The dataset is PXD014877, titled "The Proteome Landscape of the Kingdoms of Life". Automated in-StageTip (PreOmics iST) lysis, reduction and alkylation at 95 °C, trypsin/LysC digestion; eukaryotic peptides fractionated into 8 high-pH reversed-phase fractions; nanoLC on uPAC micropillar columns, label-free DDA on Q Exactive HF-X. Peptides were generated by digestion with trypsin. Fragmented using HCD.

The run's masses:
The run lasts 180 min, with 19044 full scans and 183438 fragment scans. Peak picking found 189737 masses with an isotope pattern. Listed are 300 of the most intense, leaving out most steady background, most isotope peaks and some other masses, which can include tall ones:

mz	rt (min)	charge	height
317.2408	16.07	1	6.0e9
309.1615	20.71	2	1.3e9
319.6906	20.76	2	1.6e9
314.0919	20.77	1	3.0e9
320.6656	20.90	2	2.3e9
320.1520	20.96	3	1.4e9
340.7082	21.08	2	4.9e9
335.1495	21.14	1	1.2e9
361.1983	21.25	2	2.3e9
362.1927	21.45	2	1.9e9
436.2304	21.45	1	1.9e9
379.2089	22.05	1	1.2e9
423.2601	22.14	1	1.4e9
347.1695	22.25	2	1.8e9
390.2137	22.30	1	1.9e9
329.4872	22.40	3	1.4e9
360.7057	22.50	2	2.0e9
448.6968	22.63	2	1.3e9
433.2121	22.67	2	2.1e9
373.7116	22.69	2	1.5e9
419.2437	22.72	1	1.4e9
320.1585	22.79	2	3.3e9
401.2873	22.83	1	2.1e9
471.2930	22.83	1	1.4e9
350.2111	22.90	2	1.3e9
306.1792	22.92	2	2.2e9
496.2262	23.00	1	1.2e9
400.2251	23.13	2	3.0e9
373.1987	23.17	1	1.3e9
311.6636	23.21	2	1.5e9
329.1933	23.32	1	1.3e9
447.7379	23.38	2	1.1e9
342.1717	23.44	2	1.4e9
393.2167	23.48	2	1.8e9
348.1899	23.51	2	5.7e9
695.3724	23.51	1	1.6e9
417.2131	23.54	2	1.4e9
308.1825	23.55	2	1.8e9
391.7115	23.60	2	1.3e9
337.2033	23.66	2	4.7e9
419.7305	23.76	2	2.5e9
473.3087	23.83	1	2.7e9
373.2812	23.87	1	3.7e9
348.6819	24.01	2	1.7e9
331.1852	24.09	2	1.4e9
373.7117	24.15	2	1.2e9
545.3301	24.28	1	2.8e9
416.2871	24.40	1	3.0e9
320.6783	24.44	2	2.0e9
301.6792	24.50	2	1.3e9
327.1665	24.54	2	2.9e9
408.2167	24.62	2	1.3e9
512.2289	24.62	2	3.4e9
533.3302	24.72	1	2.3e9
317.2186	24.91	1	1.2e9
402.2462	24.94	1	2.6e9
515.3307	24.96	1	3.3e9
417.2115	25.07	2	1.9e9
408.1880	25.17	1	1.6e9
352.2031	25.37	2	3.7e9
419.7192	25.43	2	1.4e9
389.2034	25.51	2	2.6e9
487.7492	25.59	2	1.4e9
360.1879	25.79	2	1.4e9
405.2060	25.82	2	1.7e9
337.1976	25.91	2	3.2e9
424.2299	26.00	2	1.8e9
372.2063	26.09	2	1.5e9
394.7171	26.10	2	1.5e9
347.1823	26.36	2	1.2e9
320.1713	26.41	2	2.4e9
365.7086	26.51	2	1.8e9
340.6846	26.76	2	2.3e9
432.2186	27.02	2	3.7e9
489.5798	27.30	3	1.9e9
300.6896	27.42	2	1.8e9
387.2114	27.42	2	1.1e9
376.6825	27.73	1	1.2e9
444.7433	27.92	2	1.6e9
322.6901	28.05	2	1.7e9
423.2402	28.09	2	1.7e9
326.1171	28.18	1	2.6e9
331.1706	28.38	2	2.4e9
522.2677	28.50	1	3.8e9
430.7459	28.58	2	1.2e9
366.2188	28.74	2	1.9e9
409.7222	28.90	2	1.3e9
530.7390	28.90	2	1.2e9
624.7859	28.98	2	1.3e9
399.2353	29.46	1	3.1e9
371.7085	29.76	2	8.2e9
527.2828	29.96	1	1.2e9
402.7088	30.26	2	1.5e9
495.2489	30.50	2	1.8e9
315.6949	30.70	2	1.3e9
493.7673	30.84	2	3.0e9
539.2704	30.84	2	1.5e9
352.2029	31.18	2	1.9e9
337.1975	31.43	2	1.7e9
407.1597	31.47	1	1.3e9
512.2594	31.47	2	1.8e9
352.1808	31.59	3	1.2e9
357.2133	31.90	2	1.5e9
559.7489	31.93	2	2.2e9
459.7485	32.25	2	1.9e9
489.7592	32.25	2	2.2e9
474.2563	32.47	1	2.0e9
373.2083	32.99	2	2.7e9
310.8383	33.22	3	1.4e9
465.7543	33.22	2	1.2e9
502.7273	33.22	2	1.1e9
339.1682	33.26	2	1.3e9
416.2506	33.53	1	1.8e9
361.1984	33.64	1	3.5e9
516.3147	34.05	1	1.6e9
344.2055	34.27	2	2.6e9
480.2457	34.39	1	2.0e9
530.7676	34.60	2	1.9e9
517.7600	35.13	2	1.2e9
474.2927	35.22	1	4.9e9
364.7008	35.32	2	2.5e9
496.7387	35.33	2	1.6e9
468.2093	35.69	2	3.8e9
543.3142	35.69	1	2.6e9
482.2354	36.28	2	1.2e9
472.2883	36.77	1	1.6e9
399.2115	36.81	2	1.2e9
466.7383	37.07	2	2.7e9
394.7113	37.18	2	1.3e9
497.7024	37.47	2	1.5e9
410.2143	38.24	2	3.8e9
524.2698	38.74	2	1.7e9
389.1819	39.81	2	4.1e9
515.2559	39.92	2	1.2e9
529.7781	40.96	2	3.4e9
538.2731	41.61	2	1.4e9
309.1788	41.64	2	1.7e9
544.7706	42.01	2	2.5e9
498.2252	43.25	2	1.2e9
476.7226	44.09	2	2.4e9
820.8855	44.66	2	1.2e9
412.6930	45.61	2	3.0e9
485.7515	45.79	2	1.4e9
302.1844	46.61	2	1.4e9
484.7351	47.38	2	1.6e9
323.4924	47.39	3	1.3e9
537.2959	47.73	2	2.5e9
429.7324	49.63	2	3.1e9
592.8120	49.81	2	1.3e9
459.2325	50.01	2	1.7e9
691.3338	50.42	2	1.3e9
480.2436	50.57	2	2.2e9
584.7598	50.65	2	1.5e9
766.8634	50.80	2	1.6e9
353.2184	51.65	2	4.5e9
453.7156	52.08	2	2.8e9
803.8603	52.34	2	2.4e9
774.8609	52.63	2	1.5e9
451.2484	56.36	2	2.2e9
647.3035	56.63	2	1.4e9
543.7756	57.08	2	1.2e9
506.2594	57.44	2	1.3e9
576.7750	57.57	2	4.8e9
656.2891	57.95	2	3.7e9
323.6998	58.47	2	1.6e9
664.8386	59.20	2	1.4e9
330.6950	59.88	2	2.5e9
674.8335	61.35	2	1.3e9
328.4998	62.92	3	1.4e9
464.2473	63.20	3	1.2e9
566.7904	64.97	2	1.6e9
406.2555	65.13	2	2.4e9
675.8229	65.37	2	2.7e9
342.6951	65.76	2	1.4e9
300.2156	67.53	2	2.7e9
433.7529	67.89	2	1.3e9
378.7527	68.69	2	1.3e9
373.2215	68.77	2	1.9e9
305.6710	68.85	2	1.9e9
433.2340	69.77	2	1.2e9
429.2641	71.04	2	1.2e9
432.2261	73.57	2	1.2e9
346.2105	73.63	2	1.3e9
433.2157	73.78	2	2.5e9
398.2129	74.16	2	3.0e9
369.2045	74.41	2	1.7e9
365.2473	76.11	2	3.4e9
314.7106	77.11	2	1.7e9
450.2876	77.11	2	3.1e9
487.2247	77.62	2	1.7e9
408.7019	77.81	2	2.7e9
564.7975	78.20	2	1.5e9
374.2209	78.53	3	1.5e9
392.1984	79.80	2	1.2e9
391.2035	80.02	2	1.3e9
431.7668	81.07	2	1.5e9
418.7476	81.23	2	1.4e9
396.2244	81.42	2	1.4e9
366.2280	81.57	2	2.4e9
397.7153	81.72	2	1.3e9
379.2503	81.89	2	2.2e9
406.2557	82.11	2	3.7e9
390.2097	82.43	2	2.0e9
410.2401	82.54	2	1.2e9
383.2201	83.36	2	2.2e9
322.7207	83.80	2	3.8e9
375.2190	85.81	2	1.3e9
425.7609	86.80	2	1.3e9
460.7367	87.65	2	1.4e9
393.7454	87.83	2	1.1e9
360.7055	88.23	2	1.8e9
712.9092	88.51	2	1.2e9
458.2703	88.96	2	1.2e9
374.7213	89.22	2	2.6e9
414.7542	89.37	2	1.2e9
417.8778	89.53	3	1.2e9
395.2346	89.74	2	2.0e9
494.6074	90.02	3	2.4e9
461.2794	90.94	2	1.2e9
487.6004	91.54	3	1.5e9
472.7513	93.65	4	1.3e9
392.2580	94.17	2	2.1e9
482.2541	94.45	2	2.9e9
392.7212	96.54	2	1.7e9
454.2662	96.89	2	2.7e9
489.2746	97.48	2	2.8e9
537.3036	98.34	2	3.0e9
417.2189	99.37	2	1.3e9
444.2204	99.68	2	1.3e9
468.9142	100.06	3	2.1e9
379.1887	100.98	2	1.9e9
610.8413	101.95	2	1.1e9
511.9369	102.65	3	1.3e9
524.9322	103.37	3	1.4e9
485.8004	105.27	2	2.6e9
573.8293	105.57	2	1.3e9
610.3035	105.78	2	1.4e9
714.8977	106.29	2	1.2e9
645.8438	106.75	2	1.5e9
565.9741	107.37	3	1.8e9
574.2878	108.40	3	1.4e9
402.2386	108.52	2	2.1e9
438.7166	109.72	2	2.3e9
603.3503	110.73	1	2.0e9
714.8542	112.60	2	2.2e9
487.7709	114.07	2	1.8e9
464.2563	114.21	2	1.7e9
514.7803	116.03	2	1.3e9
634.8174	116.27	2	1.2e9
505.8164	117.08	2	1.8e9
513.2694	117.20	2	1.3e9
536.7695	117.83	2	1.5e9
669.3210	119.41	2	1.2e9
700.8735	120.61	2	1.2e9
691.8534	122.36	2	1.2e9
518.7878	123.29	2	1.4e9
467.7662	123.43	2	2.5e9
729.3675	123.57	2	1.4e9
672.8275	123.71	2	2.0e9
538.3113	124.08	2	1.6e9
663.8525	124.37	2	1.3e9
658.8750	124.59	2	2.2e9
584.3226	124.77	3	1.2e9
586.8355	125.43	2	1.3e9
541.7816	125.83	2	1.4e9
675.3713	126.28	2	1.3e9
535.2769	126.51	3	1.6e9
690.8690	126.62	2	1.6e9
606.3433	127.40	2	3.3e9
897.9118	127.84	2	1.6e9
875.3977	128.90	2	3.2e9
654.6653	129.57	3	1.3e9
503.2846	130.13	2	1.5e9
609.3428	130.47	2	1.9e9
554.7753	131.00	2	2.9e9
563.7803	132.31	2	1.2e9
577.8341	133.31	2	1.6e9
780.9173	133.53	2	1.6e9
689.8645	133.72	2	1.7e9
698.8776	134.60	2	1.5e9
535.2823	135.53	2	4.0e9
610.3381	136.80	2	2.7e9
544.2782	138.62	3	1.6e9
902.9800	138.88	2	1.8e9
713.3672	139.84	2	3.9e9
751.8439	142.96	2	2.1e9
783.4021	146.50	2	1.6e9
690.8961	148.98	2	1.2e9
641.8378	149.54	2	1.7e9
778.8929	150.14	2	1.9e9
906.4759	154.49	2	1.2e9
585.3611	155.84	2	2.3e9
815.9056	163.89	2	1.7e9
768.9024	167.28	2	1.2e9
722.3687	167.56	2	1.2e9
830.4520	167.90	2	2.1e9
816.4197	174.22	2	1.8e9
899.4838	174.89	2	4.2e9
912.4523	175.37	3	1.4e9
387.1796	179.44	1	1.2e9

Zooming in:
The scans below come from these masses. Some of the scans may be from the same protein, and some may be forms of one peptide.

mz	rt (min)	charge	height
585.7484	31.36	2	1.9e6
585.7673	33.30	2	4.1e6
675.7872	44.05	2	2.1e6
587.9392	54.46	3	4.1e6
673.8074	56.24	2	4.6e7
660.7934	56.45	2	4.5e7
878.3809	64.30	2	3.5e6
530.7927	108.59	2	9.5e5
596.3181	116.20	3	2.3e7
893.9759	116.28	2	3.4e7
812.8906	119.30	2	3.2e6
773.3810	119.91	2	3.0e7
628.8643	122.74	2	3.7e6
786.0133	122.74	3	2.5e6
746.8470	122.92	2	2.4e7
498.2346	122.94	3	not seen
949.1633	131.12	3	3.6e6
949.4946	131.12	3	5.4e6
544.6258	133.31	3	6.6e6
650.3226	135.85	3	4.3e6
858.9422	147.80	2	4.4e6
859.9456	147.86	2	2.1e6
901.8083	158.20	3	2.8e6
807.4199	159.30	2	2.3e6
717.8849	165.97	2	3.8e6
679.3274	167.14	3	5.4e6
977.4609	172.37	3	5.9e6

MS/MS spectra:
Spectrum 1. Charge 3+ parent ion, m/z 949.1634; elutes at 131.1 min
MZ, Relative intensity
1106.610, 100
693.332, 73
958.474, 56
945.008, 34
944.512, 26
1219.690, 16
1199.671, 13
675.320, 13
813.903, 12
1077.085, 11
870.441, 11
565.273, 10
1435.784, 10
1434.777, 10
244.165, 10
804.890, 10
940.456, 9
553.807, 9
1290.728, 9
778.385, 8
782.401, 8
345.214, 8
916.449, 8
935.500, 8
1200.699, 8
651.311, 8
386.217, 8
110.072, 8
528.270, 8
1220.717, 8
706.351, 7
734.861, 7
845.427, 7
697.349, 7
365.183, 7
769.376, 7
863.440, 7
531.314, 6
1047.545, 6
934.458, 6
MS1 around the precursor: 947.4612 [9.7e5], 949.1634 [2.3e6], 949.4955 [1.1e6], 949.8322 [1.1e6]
Interpretation: EVQHAQPPAPPSTAGSALPTTYISVTPK
Estimated probability: 90%
Other candidates: n/a
Assignments: 110.072 imm. H | 244.165 y2+ | 345.214 y3+ | 528.270 b10++ | 531.314 y5+ | 553.807 y10++ | 565.273 b5+ | 675.320 b6-H2O+ | 693.332 b6+ | 697.349 b14-H2O++ | 706.351 b14++ | 734.861 b15++ | 769.376 b16-H2O++ | 778.385 b16++ | 804.890 b17-H2O++ | 813.903 b17++ | 870.441 b18++ | 935.500 y19-H2O++ | 940.456 b9-H2O+ | 944.512 y19++ | 945.008 y19++ isotope | 958.474 b9+ | 1077.085 y22++ | 1106.610 y10+ | 1219.690 y11+ | 1290.728 y12+ | 1434.777 y14+ | 1435.784 y14+ isotope

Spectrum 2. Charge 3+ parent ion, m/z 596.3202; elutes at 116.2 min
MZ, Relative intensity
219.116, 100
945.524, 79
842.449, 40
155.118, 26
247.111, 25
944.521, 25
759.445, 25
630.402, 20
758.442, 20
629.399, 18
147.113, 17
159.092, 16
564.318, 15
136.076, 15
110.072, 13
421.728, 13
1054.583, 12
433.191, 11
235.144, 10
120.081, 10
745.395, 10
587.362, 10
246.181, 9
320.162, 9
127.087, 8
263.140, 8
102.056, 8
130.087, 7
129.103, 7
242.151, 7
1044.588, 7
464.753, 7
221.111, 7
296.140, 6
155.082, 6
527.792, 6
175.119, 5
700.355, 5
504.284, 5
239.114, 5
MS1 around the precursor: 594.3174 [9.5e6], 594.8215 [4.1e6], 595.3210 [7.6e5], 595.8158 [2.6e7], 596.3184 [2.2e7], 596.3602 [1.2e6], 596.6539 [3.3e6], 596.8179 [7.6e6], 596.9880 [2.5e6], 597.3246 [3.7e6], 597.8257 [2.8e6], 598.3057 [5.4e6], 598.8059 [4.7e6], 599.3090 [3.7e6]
Interpretation: YVGALLQAEPGNTQGLR
Estimated probability: 90%
Other candidates: n/a
Assignments: 102.056 imm. E | 136.076 imm. Y | 175.119 y1+ | 235.144 a2+ | 263.140 b2+ | 320.162 b3+ | 421.728 y8++ | 504.284 b5+ | 745.395 y7+ | 842.449 y8+

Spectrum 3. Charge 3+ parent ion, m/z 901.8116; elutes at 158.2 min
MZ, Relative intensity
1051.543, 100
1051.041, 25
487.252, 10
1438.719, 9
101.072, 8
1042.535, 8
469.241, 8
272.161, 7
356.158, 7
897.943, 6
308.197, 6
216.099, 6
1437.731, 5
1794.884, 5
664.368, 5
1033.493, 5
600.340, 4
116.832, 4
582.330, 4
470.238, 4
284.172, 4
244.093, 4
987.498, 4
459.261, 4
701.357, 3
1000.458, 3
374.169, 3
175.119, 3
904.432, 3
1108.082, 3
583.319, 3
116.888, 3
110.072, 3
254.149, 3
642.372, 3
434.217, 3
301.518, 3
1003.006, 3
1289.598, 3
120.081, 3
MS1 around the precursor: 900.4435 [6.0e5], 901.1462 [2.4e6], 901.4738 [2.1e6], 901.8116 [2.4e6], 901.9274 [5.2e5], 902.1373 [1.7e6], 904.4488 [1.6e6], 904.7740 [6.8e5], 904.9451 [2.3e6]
Interpretation: ISQSALPPLPTSAPVQ[+0.9840]INGEWETHK picked at isotope +2
Estimated probability: 45%
Other candidates: ISQSALPPLPTSAPVQIN[+0.9840]GEWETHK picked at isotope +2 - 40%
Assignments for the leading candidate: 101.072 imm. Q | 110.072 imm. H | 216.099 internal SQ | 272.161 internal SAL | 284.172 y2+ | 308.197 internal LPP | 374.169 internal SQSA | 459.261 a5+ | 469.241 b5-H2O+ | 487.252 b5+ | 582.330 b6-H2O+ | 583.319 b6-NH3+ | 600.340 b6+ | 897.943 y16++ | 1000.458 y8+ | 1003.006 y18++ | 1042.535 y19-H2O++ | 1051.543 y19++ | 1108.082 y20++ | 1438.719 y12+ | 1794.884 y16+

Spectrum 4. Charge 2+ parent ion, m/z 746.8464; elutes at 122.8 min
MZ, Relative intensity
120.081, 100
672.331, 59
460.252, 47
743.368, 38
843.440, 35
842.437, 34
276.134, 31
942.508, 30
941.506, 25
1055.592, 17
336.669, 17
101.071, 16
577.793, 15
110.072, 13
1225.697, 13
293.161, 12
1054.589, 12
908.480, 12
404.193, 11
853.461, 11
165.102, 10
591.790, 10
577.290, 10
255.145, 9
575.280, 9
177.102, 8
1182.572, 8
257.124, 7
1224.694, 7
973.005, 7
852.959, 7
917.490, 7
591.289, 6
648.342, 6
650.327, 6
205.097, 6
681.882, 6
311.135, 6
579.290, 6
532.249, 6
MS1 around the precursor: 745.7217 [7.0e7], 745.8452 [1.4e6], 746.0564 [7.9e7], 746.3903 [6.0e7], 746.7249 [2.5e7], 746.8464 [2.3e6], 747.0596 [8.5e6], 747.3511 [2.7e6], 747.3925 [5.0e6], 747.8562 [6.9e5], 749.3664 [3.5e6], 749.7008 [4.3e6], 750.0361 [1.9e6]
Interpretation: DC[+57.0215]VYYLAVGNYR
Estimated probability: 60%
Other candidates: n/a
Assignments: 591.289 y5-NH3+
Probably mixed in: AGFQQAAAEHGLIVVAPDTSPR, charge 3, m/z 745.72; its peaks: 276.134 b3+ | 404.193 b4+ | 460.252 y4+ | 532.249 b5+ | 575.280 y5+ | 672.331 y6+ | 743.368 y7+ | 842.437 y8+ | 941.506 y9+ | 1054.589 y10+ | 1224.694 y12+

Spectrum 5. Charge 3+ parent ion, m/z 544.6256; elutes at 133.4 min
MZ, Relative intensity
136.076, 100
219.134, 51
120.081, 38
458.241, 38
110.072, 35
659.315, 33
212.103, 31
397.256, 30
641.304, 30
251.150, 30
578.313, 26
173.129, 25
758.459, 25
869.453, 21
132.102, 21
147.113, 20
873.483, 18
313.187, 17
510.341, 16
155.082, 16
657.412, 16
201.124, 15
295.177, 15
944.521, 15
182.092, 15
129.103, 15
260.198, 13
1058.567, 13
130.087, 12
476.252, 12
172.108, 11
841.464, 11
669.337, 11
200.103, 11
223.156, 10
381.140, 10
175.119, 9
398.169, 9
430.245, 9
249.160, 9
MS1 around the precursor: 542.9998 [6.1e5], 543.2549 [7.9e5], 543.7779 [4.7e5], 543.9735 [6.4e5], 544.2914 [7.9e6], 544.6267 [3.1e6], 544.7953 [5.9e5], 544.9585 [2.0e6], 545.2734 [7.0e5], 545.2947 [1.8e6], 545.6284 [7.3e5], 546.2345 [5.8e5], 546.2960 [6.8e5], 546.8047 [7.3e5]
Interpretation: QAIYPNADTFIHLK picked at isotope +1
Estimated probability: 99%
Other candidates: n/a
Assignments: 110.072 imm. H | 120.081 imm. F | 129.103 y1-H2O+ | 130.087 y1-NH3+ | 136.076 imm. Y | 147.113 y1+ | 172.108 a2+ | 182.092 b2-H2O+ | 200.103 b2+ | 212.103 internal PN | 223.156 internal IH-CO | 251.150 internal IH | 260.198 y2+ | 295.177 b3-H2O+ | 313.187 b3+ | 397.256 y3+ | 398.169 internal PNAD | 458.241 b4-H2O+ | 476.252 b4+ | 510.341 y4+ | 578.313 y10++ | 657.412 y5+ | 669.337 b6-H2O+ | 758.459 y6+ | 873.483 y7+ | 944.521 y8+ | 1058.567 y9+

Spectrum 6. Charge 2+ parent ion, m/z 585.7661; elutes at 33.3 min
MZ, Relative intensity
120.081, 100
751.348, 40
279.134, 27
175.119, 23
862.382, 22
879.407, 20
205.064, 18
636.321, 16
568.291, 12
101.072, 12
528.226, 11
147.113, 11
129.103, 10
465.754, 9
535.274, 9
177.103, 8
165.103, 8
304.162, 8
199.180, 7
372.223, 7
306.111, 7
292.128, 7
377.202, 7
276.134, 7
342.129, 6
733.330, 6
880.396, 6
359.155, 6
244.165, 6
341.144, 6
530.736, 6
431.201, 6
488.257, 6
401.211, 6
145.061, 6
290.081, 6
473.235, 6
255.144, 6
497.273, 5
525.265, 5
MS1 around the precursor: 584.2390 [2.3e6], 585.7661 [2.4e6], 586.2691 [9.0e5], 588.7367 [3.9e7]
Interpretation: SGFQDTSATEK
Estimated probability: 99%
Other candidates: n/a
Assignments: 101.072 imm. Q | 120.081 imm. F | 129.103 y1-H2O+ | 145.061 b2+ | 147.113 y1+ | 276.134 internal FQ | 292.128 b3+ | 377.202 y3+ | 431.201 y8-H2O++ | 535.274 y5+ | 636.321 y6+ | 733.330 y7-H2O+ | 751.348 y7+ | 862.382 y8-NH3+ | 879.407 y8+

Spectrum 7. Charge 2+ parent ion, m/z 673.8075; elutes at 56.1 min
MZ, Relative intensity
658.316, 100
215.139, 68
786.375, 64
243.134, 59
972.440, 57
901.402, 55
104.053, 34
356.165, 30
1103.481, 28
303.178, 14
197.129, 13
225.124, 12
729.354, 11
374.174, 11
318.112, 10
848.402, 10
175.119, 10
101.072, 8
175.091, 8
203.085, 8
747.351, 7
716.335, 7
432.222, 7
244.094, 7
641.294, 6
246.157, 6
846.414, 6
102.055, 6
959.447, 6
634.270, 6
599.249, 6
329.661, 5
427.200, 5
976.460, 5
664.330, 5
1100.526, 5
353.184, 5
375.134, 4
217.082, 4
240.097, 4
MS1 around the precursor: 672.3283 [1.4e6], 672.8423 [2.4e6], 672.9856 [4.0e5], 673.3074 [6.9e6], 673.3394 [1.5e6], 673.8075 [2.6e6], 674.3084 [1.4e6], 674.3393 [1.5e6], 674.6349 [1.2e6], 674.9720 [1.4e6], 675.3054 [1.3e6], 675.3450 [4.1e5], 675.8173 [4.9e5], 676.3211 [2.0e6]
Interpretation: ELMADGAPEEQR picked at isotope +1
Estimated probability: 99%
Other candidates: n/a
Assignments: 101.072 imm. Q | 102.055 a1+ | 104.053 imm. M | 175.091 internal MA-CO | 175.119 y1+ | 203.085 internal MA | 215.139 a2+ | 225.124 b2-H2O+ | 243.134 b2+ | 244.094 internal ADG | 303.178 y2+ | 318.112 internal MAD | 356.165 b3-H2O+ | 374.174 b3+ | 375.134 internal MADG | 427.200 b4-H2O+ | 432.222 y3+ | 599.249 b6-H2O+ | 641.294 y5-NH3+ | 658.316 y5+ | 729.354 y6+ | 786.375 y7+ | 901.402 y8+ | 972.440 y9+ | 1103.481 y10+

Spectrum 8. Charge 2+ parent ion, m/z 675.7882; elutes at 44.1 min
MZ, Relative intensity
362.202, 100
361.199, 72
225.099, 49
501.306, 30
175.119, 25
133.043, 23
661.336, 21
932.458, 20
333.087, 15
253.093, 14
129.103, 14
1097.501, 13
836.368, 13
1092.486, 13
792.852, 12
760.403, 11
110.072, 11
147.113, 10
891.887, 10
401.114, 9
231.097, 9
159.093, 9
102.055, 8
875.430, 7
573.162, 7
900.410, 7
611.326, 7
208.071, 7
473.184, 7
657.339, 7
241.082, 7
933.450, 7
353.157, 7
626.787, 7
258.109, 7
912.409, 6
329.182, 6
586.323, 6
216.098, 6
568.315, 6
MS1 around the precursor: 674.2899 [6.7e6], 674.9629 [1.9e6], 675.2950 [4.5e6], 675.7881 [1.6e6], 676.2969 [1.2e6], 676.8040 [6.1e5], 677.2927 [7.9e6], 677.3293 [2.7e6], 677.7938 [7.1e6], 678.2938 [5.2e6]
Interpretation: EEC[+57.0215]GDVC[+57.0215]PGTVK
Estimated probability: 99%
Other candidates: n/a
Assignments: 102.055 a1+ | 129.103 y1-H2O+ | 133.043 imm. C(cam) | 147.113 y1+ | 231.097 a2+ | 241.082 b2-H2O+ | 333.087 internal C[+57.0215]GD | 401.114 b3-H2O+ | 501.306 y5+ | 573.162 b5-H2O+ | 661.336 y6+ | 760.403 y7+ | 875.430 y8+ | 932.458 y9+ | 1092.486 y10+

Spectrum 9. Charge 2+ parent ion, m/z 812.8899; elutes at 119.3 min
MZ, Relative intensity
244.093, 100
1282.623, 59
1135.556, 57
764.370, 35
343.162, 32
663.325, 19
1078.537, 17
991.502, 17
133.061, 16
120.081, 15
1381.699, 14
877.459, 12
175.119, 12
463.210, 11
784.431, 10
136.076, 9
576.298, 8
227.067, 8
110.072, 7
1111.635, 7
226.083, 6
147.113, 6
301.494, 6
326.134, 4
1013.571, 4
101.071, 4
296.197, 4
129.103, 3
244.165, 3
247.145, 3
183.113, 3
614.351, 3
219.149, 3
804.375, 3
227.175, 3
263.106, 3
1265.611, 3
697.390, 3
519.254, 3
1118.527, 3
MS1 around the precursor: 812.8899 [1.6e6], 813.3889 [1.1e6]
Interpretation: DQVFGSNLTSLC[+57.0215]QR
Estimated probability: 99%
Other candidates: n/a
Assignments: 101.071 imm. Q | 120.081 imm. F | 175.119 y1+ | 219.149 internal VF-CO | 226.083 b2-H2O+ | 227.067 b2-NH3+ | 244.093 b2+ | 247.145 internal VF | 326.134 b3-NH3+ | 343.162 b3+ | 463.210 y3+ | 576.298 y4+ | 663.325 y5+ | 764.370 y6+ | 804.375 precursor-NH3++ | 877.459 y7+ | 991.502 y8+ | 1078.537 y9+ | 1118.527 y10-NH3+ | 1135.556 y10+ | 1282.623 y11+ | 1381.699 y12+

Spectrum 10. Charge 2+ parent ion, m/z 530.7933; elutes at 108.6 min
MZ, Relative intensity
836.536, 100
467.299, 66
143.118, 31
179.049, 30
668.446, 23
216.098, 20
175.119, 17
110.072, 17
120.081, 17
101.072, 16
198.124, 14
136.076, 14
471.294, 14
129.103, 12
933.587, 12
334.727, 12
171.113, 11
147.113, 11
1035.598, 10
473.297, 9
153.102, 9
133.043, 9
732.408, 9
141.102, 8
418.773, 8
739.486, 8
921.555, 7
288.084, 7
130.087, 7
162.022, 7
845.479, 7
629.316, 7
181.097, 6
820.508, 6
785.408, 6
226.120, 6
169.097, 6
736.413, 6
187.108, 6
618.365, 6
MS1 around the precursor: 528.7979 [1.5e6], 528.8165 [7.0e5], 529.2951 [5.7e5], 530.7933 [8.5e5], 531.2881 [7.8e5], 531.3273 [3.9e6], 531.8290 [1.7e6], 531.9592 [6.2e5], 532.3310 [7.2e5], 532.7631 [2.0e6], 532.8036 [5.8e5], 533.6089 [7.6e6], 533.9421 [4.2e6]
Interpretation: TNINFPNLK
Estimated probability: 90%
Other candidates: n/a
Assignments: 120.081 imm. F | 129.103 y1-H2O+ | 130.087 y1-NH3+ | 147.113 y1+ | 216.098 b2+ | 471.294 y4+ | 618.365 y5+ | 732.408 y6+ | 845.479 y7+

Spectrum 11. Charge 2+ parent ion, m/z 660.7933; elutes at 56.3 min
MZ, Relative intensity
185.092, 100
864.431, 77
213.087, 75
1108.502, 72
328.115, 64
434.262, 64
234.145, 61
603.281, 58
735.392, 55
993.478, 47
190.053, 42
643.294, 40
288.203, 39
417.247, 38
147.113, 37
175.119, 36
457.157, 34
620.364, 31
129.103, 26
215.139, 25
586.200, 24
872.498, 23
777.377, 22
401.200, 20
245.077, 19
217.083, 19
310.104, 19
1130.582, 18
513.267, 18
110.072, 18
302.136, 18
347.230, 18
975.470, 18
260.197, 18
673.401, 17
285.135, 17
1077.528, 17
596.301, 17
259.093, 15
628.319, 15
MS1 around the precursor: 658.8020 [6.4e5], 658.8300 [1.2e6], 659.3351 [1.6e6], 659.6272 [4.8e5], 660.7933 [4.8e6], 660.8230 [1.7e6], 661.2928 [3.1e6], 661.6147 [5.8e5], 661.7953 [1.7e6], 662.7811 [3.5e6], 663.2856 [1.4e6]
Interpretation: DPDEEDSVSLSK
Estimated probability: 99%
Other candidates: n/a
Assignments: 129.103 y1-H2O+ | 147.113 y1+ | 185.092 a2+ | 213.087 b2+ | 217.083 internal DE-CO | 234.145 y2+ | 245.077 internal DE | 259.093 internal EE | 302.136 internal DSV | 310.104 b3-H2O+ | 328.115 b3+ | 347.230 y3+ | 434.262 y4+ | 457.157 b4+ | 586.200 b5+ | 603.281 y11++ | 620.364 y6+ | 735.392 y7+ | 864.431 y8+ | 975.470 y9-H2O+ | 993.478 y9+ | 1108.502 y10+

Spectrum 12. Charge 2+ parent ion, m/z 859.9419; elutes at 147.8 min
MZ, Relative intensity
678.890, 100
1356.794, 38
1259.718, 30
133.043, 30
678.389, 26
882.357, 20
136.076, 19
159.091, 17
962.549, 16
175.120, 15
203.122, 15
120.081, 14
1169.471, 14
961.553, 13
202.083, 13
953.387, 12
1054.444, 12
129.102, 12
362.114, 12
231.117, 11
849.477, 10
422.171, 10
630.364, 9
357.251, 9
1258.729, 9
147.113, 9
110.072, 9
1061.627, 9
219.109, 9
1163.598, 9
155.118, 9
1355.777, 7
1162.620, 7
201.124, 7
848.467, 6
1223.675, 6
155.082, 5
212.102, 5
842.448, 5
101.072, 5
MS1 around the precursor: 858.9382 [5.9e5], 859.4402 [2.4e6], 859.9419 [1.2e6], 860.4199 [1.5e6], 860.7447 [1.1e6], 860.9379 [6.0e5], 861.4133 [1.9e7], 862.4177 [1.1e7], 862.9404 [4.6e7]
Interpretation: SNC[+57.0215]PPTVINGIFIER picked at isotope +2
Estimated probability: 90%
Other candidates: n/a
Assignments: 120.081 imm. F | 133.043 imm. C(cam) | 175.120 y1+ | 202.083 b2+ | 362.114 b3+ | 678.389 y12++ | 678.890 y12++ isotope | 848.467 y7+ | 849.477 y7+ isotope | 961.553 y8+ | 962.549 y8+ isotope | 1258.729 y11+ | 1355.777 y12+

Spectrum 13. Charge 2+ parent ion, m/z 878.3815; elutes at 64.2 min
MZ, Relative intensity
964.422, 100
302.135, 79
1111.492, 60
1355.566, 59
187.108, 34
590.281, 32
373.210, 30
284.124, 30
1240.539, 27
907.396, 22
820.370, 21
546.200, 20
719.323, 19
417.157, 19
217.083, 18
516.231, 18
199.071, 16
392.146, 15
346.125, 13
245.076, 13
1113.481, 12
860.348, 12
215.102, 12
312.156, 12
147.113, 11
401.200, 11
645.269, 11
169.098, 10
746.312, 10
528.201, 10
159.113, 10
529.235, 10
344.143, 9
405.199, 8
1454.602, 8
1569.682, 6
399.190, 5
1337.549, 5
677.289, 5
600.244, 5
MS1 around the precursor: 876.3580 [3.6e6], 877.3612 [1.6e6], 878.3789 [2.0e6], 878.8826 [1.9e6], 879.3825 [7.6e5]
Interpretation: VSDVDEFGSTEGQEEK
Estimated probability: 99%
Other candidates: n/a
Assignments: 147.113 y1+ | 159.113 a2+ | 169.098 b2-H2O+ | 187.108 b2+ | 215.102 internal DV | 217.083 internal DE-CO | 245.076 internal DE | 284.124 b3-H2O+ | 302.135 b3+ | 344.143 internal VDE | 373.210 a4+ | 392.146 internal DEF | 401.200 b4+ | 405.199 y3+ | 516.231 b5+ | 590.281 y5+ | 645.269 b6+ | 719.323 y6+ | 820.370 y7+ | 907.396 y8+ | 964.422 y9+ | 1111.492 y10+ | 1240.539 y11+ | 1337.549 y12-H2O+ | 1355.566 y12+ | 1569.682 y14+

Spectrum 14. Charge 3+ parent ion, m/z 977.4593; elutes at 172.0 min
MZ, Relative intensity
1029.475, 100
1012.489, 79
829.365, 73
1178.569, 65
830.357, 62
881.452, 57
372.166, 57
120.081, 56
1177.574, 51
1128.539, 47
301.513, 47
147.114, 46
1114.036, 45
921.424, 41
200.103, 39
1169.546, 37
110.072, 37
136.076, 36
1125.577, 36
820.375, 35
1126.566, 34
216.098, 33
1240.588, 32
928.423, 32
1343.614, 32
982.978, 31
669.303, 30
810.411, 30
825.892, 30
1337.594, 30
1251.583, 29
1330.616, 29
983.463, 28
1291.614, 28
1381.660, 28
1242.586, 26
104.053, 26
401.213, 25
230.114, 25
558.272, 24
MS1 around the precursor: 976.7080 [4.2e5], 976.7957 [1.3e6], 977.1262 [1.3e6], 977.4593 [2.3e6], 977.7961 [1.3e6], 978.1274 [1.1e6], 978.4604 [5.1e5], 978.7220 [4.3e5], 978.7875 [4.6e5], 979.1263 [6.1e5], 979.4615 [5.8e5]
Interpretation: AAGAGTFQDFSNLSLLC[+57.0215]PDHIDQAPER
Estimated probability: 90%
Other candidates: n/a
Assignments: 110.072 imm. H | 120.081 imm. F | 200.103 b3+ | 230.114 internal AGT | 401.213 y3+ | 558.272 b7-H2O+ | 669.303 y11++ | 810.411 y7-H2O+ | 825.892 y14++ | 982.978 y17++ | 1114.036 y19++ | 1169.546 y20-NH3++ | 1177.574 y10+ | 1178.569 y10+ isotope | 1242.586 y21-H2O++ | 1251.583 y21++ | 1330.616 y23++ | 1337.594 y11+

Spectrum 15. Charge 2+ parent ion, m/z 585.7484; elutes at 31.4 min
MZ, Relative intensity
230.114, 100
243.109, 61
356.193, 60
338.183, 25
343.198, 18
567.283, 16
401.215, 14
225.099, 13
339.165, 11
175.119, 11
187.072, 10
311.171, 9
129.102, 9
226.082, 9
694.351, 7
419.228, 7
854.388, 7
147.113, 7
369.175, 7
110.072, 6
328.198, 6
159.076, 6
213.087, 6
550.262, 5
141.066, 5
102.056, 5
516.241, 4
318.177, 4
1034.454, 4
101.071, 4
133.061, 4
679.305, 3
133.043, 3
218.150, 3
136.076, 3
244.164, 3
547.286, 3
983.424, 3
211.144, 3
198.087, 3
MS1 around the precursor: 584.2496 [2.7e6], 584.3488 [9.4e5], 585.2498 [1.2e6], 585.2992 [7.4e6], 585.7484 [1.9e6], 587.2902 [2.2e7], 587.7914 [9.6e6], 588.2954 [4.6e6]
Interpretation: ADEC[+57.0215]FQTGNK picked at isotope +1
Estimated probability: 99%
Other candidates: n/a
Assignments: 101.071 imm. Q | 102.056 imm. E | 129.102 y1-H2O+ | 133.043 imm. C(cam) | 147.113 y1+ | 159.076 a2+ | 187.072 b2+ | 318.177 y3+ | 339.165 y6-NH3++ | 401.215 y4-H2O+ | 419.228 y4+ | 547.286 y5+ | 694.351 y6+ | 854.388 y7+ | 983.424 y8+

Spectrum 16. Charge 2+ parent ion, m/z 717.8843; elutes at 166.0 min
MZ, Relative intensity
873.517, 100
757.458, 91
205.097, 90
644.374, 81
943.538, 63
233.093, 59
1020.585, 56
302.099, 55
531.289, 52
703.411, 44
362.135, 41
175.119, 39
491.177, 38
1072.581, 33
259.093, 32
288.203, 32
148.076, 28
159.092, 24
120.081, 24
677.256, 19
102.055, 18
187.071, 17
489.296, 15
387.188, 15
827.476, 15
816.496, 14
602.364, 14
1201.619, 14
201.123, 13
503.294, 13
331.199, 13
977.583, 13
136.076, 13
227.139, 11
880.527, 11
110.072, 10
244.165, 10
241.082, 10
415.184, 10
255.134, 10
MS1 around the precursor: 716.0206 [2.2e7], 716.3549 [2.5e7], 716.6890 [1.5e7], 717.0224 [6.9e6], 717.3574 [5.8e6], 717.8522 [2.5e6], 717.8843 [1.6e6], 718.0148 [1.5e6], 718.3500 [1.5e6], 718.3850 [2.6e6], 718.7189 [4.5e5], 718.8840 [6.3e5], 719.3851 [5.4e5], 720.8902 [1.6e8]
Interpretation: GEDLFGLTVSAVAR
Estimated probability: 99%
Other candidates: n/a
Assignments: 102.055 imm. E | 120.081 imm. F | 175.119 y1+ | 187.071 b2+ | 302.099 b3+ | 387.188 a4+ | 415.184 b4+ | 503.294 y5+ | 602.364 y6+ | 703.411 y7+ | 816.496 y8+ | 873.517 y9+ | 1020.585 y10+

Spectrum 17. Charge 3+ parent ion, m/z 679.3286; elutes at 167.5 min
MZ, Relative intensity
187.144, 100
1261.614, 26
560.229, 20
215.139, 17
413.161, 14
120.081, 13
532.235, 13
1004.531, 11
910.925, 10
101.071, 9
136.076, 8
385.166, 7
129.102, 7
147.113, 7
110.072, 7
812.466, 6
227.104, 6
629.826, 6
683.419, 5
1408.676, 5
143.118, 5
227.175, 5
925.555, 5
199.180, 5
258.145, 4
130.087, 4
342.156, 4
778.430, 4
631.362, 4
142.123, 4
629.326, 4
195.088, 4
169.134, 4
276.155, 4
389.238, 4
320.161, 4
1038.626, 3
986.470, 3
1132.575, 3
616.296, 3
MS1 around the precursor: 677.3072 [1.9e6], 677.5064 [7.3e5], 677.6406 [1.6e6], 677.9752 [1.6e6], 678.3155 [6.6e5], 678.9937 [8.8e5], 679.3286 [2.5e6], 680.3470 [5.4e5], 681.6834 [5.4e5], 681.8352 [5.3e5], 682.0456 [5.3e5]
Interpretation: TISMGHFPC[+57.0215]PEFLEIEK picked at isotope +1
Estimated probability: 99%
Other candidates: n/a
Assignments: 110.072 imm. H | 120.081 imm. F | 129.102 y1-H2O+ | 130.087 y1-NH3+ | 147.113 y1+ | 187.144 a2+ | 195.088 internal GH | 215.139 b2+ | 227.104 internal PE | 258.145 y2-H2O+ | 276.155 y2+ | 342.156 internal GHF | 389.238 y3+ | 413.161 internal SMGH | 616.296 internal PEFLE | 631.362 y5+ | 778.430 y6+ | 910.925 y15++ | 1004.531 y8+ | 1261.614 y10+ | 1408.676 y11+

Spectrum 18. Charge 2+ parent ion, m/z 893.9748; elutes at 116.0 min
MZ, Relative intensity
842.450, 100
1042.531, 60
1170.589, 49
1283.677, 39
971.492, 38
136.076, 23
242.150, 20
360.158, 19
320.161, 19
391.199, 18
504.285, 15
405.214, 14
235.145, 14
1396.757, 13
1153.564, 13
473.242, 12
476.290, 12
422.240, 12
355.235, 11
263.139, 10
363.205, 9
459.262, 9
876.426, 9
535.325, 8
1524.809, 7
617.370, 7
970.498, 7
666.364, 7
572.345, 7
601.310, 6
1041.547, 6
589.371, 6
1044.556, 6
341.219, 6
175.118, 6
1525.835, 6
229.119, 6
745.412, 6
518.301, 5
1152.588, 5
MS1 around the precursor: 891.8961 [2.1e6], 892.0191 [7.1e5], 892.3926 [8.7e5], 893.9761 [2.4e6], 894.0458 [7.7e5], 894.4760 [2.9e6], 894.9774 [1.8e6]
The same neutral mass as scan 2, at another charge and at about the same time. Shared peaks include scan 2's b2+, b3+, b5+, y1+ and y8+.
Interpretation: YVGALLQAEPGNTQGLR
Estimated probability: 99%
Other candidates: n/a
Assignments: 136.076 imm. Y | 175.118 y1+ | 235.145 a2+ | 242.150 internal LQ | 263.139 b2+ | 320.161 b3+ | 341.219 internal VGAL | 355.235 internal LLQ | 363.205 a4+ | 391.199 b4+ | 476.290 a5+ | 504.285 b5+ | 589.371 a6+ | 617.370 b6+ | 842.450 y8+ | 971.492 y9+ | 1042.531 y10+ | 1152.588 y11-H2O+ | 1153.564 y11-NH3+ | 1170.589 y11+ | 1283.677 y12+ | 1396.757 y13+ | 1524.809 y15+

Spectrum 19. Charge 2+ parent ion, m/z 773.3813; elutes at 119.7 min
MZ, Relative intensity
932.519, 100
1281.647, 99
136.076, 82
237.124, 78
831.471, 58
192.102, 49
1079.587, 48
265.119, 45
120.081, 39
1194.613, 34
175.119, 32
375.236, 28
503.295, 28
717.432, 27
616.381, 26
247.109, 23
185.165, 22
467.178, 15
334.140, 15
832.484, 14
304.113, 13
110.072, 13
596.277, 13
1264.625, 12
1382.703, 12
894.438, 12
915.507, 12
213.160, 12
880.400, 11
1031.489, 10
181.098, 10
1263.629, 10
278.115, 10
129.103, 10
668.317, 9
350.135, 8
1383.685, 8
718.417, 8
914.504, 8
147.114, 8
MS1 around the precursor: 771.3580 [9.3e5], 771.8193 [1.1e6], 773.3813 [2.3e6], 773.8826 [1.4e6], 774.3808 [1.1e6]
Interpretation: YTSDFTNTLQSIR
Estimated probability: 99%
Other candidates: n/a
Assignments: 120.081 imm. F | 136.076 imm. Y | 175.119 y1+ | 237.124 a2+ | 247.109 b2-H2O+ | 265.119 b2+ | 304.113 internal TSD | 334.140 b3-H2O+ | 350.135 internal SDF | 375.236 y3+ | 467.178 b4+ | 503.295 y4+ | 616.381 y5+ | 717.432 y6+ | 831.471 y7+ | 914.504 y8-H2O+ | 932.519 y8+ | 1079.587 y9+ | 1194.613 y10+ | 1263.629 y11-H2O+ | 1264.625 y11-NH3+ | 1281.647 y11+ | 1382.703 y12+

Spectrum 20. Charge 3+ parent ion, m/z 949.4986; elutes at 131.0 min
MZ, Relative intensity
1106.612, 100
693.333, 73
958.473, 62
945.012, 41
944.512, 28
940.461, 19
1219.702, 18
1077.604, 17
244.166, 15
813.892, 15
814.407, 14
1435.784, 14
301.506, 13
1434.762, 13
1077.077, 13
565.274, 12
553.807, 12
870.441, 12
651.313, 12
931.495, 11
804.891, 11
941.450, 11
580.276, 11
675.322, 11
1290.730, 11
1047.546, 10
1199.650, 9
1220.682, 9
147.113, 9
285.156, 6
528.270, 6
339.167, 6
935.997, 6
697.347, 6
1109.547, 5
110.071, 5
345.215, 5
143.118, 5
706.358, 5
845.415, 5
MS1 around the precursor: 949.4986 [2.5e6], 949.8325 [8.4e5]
Interpretation: EVQHAQPPAPPSTAGSALPTTYISVTPK picked at isotope +1
Estimated probability: 90%
Other candidates: n/a
Assignments: 110.071 imm. H | 147.113 y1+ | 244.166 y2+ | 339.167 b3-H2O+ | 345.215 y3+ | 528.270 b10++ | 553.807 y10++ | 565.274 b5+ | 675.322 b6-H2O+ | 693.333 b6+ | 697.347 b14-H2O++ | 706.358 b14++ | 804.891 b17-H2O++ | 813.892 b17++ | 870.441 b18++ | 935.997 y19-NH3++ | 940.461 b9-H2O+ | 941.450 b9-NH3+ | 944.512 y19++ | 945.012 y19++ isotope | 958.473 b9+ | 1077.077 y22++ | 1106.612 y10+ | 1219.702 y11+ | 1290.730 y12+ | 1434.762 y14+

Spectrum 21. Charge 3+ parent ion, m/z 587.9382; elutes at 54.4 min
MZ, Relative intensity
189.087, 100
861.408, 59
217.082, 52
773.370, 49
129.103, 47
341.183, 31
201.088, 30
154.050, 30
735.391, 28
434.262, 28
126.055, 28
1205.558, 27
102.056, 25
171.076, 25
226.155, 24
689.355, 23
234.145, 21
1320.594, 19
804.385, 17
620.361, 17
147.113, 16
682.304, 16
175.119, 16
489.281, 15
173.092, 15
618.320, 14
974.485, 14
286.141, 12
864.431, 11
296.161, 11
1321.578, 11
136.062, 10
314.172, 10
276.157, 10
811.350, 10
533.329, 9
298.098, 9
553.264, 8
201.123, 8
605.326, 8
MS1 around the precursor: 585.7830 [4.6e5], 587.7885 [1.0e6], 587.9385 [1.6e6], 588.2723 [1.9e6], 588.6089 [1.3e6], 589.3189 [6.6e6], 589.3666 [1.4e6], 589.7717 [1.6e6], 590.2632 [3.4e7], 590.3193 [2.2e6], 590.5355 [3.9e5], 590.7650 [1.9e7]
Against scan 11, the neutral mass is about 441.22 Da heavier. Shared peaks include that scan's y1+, y2+, y4+, y6+, y7+ and y8+.
Interpretation: SEPKDPDEEDSVSLSK
Estimated probability: 99%
Other candidates: n/a
Assignments: 102.056 imm. E | 129.103 y1-H2O+ | 147.113 y1+ | 189.087 a2+ | 201.123 internal SL | 217.082 b2+ | 226.155 internal PK | 234.145 y2+ | 286.141 a3+ | 341.183 internal PKD | 434.262 y4+ | 533.329 y5+ | 553.264 internal PKDPD | 620.361 y6+ | 682.304 internal PKDPDE | 735.391 y7+ | 773.370 y14++ | 864.431 y8+ | 1205.558 y11+ | 1320.594 y12+

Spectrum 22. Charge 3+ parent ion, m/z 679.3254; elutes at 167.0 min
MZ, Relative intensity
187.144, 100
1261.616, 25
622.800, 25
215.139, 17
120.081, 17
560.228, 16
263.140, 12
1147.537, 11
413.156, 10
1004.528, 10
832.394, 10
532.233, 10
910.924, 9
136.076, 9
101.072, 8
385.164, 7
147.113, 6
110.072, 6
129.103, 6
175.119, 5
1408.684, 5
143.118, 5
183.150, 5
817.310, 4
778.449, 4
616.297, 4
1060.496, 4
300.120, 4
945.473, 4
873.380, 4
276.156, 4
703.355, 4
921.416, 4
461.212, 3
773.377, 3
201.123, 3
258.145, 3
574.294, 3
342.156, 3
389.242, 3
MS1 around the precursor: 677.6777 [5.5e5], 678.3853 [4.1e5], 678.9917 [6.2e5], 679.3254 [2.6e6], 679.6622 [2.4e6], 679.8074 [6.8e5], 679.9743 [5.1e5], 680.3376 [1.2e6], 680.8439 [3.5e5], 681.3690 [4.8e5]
Interpretation: TISMGHFPC[+57.0215]PEFLEIEK picked at isotope +1
Estimated probability: 99%
Other candidates: n/a
Assignments: 110.072 imm. H | 120.081 imm. F | 129.103 y1-H2O+ | 147.113 y1+ | 187.144 a2+ | 201.123 internal IS | 215.139 b2+ | 258.145 y2-H2O+ | 276.156 y2+ | 342.156 internal GHF | 389.242 y3+ | 616.297 internal PEFLE | 622.800 y10-NH3++ | 773.377 y12++ | 910.924 y15++ | 1004.528 y8+ | 1147.537 y9-NH3+ | 1261.616 y10+ | 1408.684 y11+

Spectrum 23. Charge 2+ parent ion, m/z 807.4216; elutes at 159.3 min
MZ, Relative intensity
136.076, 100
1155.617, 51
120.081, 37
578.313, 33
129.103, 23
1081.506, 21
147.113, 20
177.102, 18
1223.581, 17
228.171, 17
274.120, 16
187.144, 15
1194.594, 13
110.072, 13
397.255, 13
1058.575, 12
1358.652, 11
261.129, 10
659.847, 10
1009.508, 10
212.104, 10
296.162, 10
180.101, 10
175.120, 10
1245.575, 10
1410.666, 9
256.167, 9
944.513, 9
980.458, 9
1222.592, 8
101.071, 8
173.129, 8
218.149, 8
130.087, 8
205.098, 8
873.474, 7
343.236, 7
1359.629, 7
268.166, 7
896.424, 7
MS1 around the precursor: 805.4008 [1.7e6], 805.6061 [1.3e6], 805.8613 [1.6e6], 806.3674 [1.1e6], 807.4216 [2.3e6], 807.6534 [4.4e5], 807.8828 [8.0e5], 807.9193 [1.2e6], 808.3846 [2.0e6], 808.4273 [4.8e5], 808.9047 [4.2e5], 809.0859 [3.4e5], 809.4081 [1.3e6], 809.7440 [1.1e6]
Interpretation: [-17.0265]-QAIYPNADTFIHLK
Estimated probability: 99%
Other candidates: n/a
Assignments: 101.071 imm. Q | 110.072 imm. H | 120.081 imm. F | 129.103 y1-H2O+ | 130.087 y1-NH3+ | 136.076 imm. Y | 147.113 y1+ | 212.104 internal PN | 268.166 a3+ | 296.162 b3+ | 397.255 y3+ | 578.313 y10++ | 659.847 y11++ | 873.474 y7+ | 944.513 y8+ | 1058.575 y9+ | 1155.617 y10+

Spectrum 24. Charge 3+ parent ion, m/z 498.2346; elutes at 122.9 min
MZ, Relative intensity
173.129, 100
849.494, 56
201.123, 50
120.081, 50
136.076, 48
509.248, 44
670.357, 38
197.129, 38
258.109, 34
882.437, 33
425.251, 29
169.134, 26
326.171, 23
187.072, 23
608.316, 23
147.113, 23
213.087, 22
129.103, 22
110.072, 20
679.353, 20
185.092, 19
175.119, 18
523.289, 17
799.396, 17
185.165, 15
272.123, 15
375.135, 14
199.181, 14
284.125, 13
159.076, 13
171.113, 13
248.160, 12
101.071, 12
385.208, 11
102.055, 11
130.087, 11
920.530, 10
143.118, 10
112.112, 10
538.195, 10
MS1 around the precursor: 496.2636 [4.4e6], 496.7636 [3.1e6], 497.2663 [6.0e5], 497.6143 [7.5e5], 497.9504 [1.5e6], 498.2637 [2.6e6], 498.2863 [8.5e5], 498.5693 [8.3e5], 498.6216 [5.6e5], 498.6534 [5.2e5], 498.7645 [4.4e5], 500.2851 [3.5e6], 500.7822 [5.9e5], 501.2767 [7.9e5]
Interpretation: DC[+57.0215]VYYLAVGNYR
Estimated probability: 99%
Other candidates: n/a
Assignments: 136.076 imm. Y | 175.119 y1+ | 375.135 b3+ | 509.248 y4+ | 538.195 b4+ | 608.316 y5+ | 679.353 y6+

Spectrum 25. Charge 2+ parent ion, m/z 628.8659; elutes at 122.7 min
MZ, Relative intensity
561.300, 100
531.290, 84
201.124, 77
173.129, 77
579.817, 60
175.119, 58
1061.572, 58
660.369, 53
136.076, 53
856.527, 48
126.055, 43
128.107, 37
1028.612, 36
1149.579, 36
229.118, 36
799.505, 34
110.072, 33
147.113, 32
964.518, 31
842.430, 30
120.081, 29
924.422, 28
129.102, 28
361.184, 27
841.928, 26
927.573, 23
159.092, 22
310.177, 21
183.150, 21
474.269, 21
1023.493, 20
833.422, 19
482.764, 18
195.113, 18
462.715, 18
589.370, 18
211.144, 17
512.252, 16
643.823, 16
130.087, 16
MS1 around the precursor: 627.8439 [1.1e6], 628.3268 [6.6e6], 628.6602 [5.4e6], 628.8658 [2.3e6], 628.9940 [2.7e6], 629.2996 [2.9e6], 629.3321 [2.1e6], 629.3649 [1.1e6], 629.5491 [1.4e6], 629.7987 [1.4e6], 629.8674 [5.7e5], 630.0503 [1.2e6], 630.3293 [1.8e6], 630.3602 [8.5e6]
Interpretation: VETAGPITILSR
Estimated probability: 95%
Other candidates: n/a
Assignments: 175.119 y1+ | 201.124 a2+ | 229.118 b2+ | 589.370 y5+ | 799.505 y7+ | 856.527 y8+ | 927.573 y9+ | 1028.612 y10+
Probably mixed in: VTPLWHSSSEVVSIADR, charge 3, m/z 628.33; its peaks: 361.184 y3+ | 474.269 y4+ | 561.300 y5+ | 660.369 y6+ | 1149.579 y11+

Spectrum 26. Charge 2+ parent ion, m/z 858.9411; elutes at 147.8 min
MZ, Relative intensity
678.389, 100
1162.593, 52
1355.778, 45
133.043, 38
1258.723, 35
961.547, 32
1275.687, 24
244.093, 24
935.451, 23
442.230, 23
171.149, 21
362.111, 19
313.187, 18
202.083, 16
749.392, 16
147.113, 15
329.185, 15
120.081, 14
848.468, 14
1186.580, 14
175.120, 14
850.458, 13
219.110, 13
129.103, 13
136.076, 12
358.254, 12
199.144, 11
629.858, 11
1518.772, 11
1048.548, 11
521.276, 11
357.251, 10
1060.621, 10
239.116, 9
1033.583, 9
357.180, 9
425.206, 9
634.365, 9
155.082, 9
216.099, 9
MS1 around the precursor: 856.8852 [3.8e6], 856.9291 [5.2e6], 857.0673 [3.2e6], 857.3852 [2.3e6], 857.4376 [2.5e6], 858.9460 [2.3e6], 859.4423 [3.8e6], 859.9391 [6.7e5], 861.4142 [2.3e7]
Interpretation: SNC[+57.0215]PPTVINGIFIER
Estimated probability: 99%
Other candidates: n/a
Assignments: 120.081 imm. F | 133.043 imm. C(cam) | 175.120 y1+ | 202.083 b2+ | 362.111 b3+ | 629.858 y11++ | 678.389 y12++ | 749.392 y13-H2O++ | 848.468 y7+ | 961.547 y8+ | 1060.621 y9+ | 1258.723 y11+ | 1355.778 y12+

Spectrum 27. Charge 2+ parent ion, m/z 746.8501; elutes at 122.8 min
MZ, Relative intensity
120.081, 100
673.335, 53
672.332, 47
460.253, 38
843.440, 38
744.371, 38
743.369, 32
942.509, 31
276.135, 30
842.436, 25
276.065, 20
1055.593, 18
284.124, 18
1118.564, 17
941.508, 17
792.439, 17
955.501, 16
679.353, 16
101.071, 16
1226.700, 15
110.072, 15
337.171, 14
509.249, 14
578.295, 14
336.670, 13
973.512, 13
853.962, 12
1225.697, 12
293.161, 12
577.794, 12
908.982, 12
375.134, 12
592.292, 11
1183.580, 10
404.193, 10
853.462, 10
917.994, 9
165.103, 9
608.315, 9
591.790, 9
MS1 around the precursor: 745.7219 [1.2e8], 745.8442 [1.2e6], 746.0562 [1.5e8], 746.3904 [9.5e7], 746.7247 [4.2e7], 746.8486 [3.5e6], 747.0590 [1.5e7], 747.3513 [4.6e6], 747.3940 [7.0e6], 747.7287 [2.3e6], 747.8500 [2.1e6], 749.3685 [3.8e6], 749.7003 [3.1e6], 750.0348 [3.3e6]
Same neutral mass as scan 24, at another charge and at about the same time. Shared peaks include scan 24's b3+, y4+, y5+ and y6+.
Interpretation: DC[+57.0215]VYYLAVGNYR
Estimated probability: 90%
Other candidates: n/a
Assignments: 276.065 b2+ | 375.134 b3+ | 509.249 y4+ | 608.315 y5+ | 679.353 y6+ | 792.439 y7+ | 955.501 y8+ | 1118.564 y9+
Probably mixed in: AGFQQAAAEHGLIVVAPDTSPR, charge 3, m/z 745.72; its peaks: 276.135 b3+ | 404.193 b4+ | 460.253 y4+ | 672.332 y6+ | 743.369 y7+ | 842.436 y8+ | 941.508 y9+

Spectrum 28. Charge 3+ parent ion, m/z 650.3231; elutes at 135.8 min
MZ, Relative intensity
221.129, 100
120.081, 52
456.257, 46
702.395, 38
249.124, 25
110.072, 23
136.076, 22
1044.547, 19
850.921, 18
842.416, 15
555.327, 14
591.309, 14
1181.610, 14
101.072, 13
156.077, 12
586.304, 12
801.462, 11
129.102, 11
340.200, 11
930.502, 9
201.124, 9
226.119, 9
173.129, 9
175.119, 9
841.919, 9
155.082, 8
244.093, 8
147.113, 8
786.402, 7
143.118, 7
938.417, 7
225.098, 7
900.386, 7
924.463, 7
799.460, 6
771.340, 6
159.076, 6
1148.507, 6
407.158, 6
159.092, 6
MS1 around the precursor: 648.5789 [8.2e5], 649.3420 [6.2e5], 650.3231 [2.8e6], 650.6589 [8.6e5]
Interpretation: TFENYLHNEVFVPRPS
Estimated probability: 99%
Other candidates: n/a
Assignments: 110.072 imm. H | 120.081 imm. F | 136.076 imm. Y | 221.129 a2+ | 244.093 internal EN | 249.124 b2+ | 407.158 internal ENY | 456.257 y4+ | 555.327 y5+ | 591.309 y10++ | 702.395 y6+ | 786.402 y13++ | 801.462 y7+ | 841.919 y14-H2O++ | 842.416 y14-NH3++ | 850.921 y14++ | 924.463 y15++ | 930.502 y8+ | 1044.547 y9+ | 1148.507 b9+ | 1181.610 y10+

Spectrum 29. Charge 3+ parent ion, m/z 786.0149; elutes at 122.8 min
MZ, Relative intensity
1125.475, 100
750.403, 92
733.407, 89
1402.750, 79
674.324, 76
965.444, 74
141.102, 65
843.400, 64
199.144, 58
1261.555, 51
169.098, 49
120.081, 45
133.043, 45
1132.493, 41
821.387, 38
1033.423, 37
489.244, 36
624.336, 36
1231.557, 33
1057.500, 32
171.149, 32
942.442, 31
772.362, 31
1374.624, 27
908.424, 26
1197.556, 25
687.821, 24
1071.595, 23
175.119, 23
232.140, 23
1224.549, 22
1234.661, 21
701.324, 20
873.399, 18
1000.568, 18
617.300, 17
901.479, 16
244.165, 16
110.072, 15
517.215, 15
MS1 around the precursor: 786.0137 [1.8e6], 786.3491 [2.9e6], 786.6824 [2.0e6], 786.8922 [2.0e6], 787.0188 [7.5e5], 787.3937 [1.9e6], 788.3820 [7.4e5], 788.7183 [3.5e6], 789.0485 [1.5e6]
Interpretation: FTLHQDMC[+57.0215]VVC[+57.0215]GSFGQGAEGR
Estimated probability: 99%
Other candidates: n/a
Assignments: 110.072 imm. H | 120.081 imm. F | 133.043 imm. C(cam) | 175.119 y1+ | 232.140 y2+ | 489.244 y5+ | 517.215 b8++ | 617.300 y6+ | 674.324 y7+ | 821.387 y8+ | 873.399 b7+ | 908.424 y9+ | 965.444 y10+ | 1033.423 b8+ | 1125.475 y11+ | 1132.493 b9+ | 1224.549 y12+ | 1231.557 b10+
Probably mixed in: VVIGM[+15.9949]DVAASEFYR, charge 2, m/z 786.89; its peaks: 199.144 b2+ | 701.324 y5+ | 772.362 y6+ | 843.400 y7+ | 1057.500 y9+ | 1261.555 y11+

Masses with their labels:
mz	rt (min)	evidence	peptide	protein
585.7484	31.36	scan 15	ADEC[+57.0215]FQTGNK picked at isotope +1	TET2
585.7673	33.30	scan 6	SGFQDTSATEK	COG7
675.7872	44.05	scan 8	EEC[+57.0215]GDVC[+57.0215]PGTVK	INSR
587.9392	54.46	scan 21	SEPKDPDEEDSVSLSK	MTFR1L
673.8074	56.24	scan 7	ELMADGAPEEQR picked at isotope +1	FIS1
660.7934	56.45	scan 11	DPDEEDSVSLSK	MTFR1L
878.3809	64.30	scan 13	VSDVDEFGSTEGQEEK	TET2
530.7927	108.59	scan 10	TNINFPNLK	KMT2C
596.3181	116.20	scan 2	YVGALLQAEPGNTQGLR	FIS1
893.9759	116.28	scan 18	YVGALLQAEPGNTQGLR	FIS1
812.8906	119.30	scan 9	DQVFGSNLTSLC[+57.0215]QR	ARHGAP12
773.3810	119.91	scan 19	YTSDFTNTLQSIR	COG7
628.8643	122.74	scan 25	VETAGPITILSR	TET2
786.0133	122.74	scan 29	FTLHQDMC[+57.0215]VVC[+57.0215]GSFGQGAEGR	KMT2C
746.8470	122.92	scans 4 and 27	DC[+57.0215]VYYLAVGNYR	FIS1
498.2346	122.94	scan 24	DC[+57.0215]VYYLAVGNYR	FIS1
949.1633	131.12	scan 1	EVQHAQPPAPPSTAGSALPTTYISVTPK	KMT2C
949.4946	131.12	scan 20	EVQHAQPPAPPSTAGSALPTTYISVTPK picked at isotope +1	KMT2C
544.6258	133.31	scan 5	QAIYPNADTFIHLK picked at isotope +1	KMT2C
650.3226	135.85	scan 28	TFENYLHNEVFVPRPS	INSR
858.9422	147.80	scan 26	SNC[+57.0215]PPTVINGIFIER	INSR
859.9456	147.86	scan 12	SNC[+57.0215]PPTVINGIFIER picked at isotope +2	INSR
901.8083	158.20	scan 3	ISQSALPPLPTSAPVQ[+0.9840]INGEWETHK picked at isotope +2 (uncertain)	ARHGAP12
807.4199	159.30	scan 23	[-17.0265]-QAIYPNADTFIHLK	KMT2C
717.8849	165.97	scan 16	GEDLFGLTVSAVAR	KMT2C
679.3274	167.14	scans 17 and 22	TISMGHFPC[+57.0215]PEFLEIEK picked at isotope +1	ARHGAP12
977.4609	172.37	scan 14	AAGAGTFQDFSNLSLLC[+57.0215]PDHIDQAPER	KMT2C

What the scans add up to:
- Scans 1, 5, 10, 14, 16, 20, 23 and 29: 6 peptides of Histone-lysine N-methyltransferase 2C (KMT2C, A0A8V1AA15). These scans cover residues 313-339, 778-805, 936-956, 1663-1671, 3894-3907 and 4739-4752 of its 4990 residues.
- Scans 2, 7, 18, 24 and 27: 3 peptides of Fission, mitochondrial 1 (FIS1, A0A8V0XEA4). These scans cover residues 72-95 and 105-121 of its 149 residues. Scan 4 may belong here too.
- Scans 3, 9, 17 and 22: 3 peptides of Rho GTPase-activating protein 12 (ARHGAP12, A0A8V0XT34). These scans cover residues 227-243, 304-328 and 703-716 of its 898 residues.
- Scans 6 and 19: 2 peptides of Conserved oligomeric Golgi complex subunit 7 (COG7, E1BZM5). These scans cover residues 431-443 and 510-520 of its 769 residues.
- Scans 8, 12, 26 and 28: 3 peptides of Tyrosine-protein kinase receptor (INSR, A0A8V1AFM7). These scans cover residues 172-183, 186-200 and 720-735 of its 1353 residues.
- Scans 11 and 21: 2 peptides of Mitochondrial fission regulator (MTFR1L, A0A8V0YSF9). These scans cover residues 233-248 of its 305 residues.
- Scans 13, 15 and 25: 3 peptides of Methylcytosine dioxygenase TET (TET2, A0A8V0XVQ1). These scans cover residues 777-786, 1053-1064 and 1421-1436 of its 1980 residues.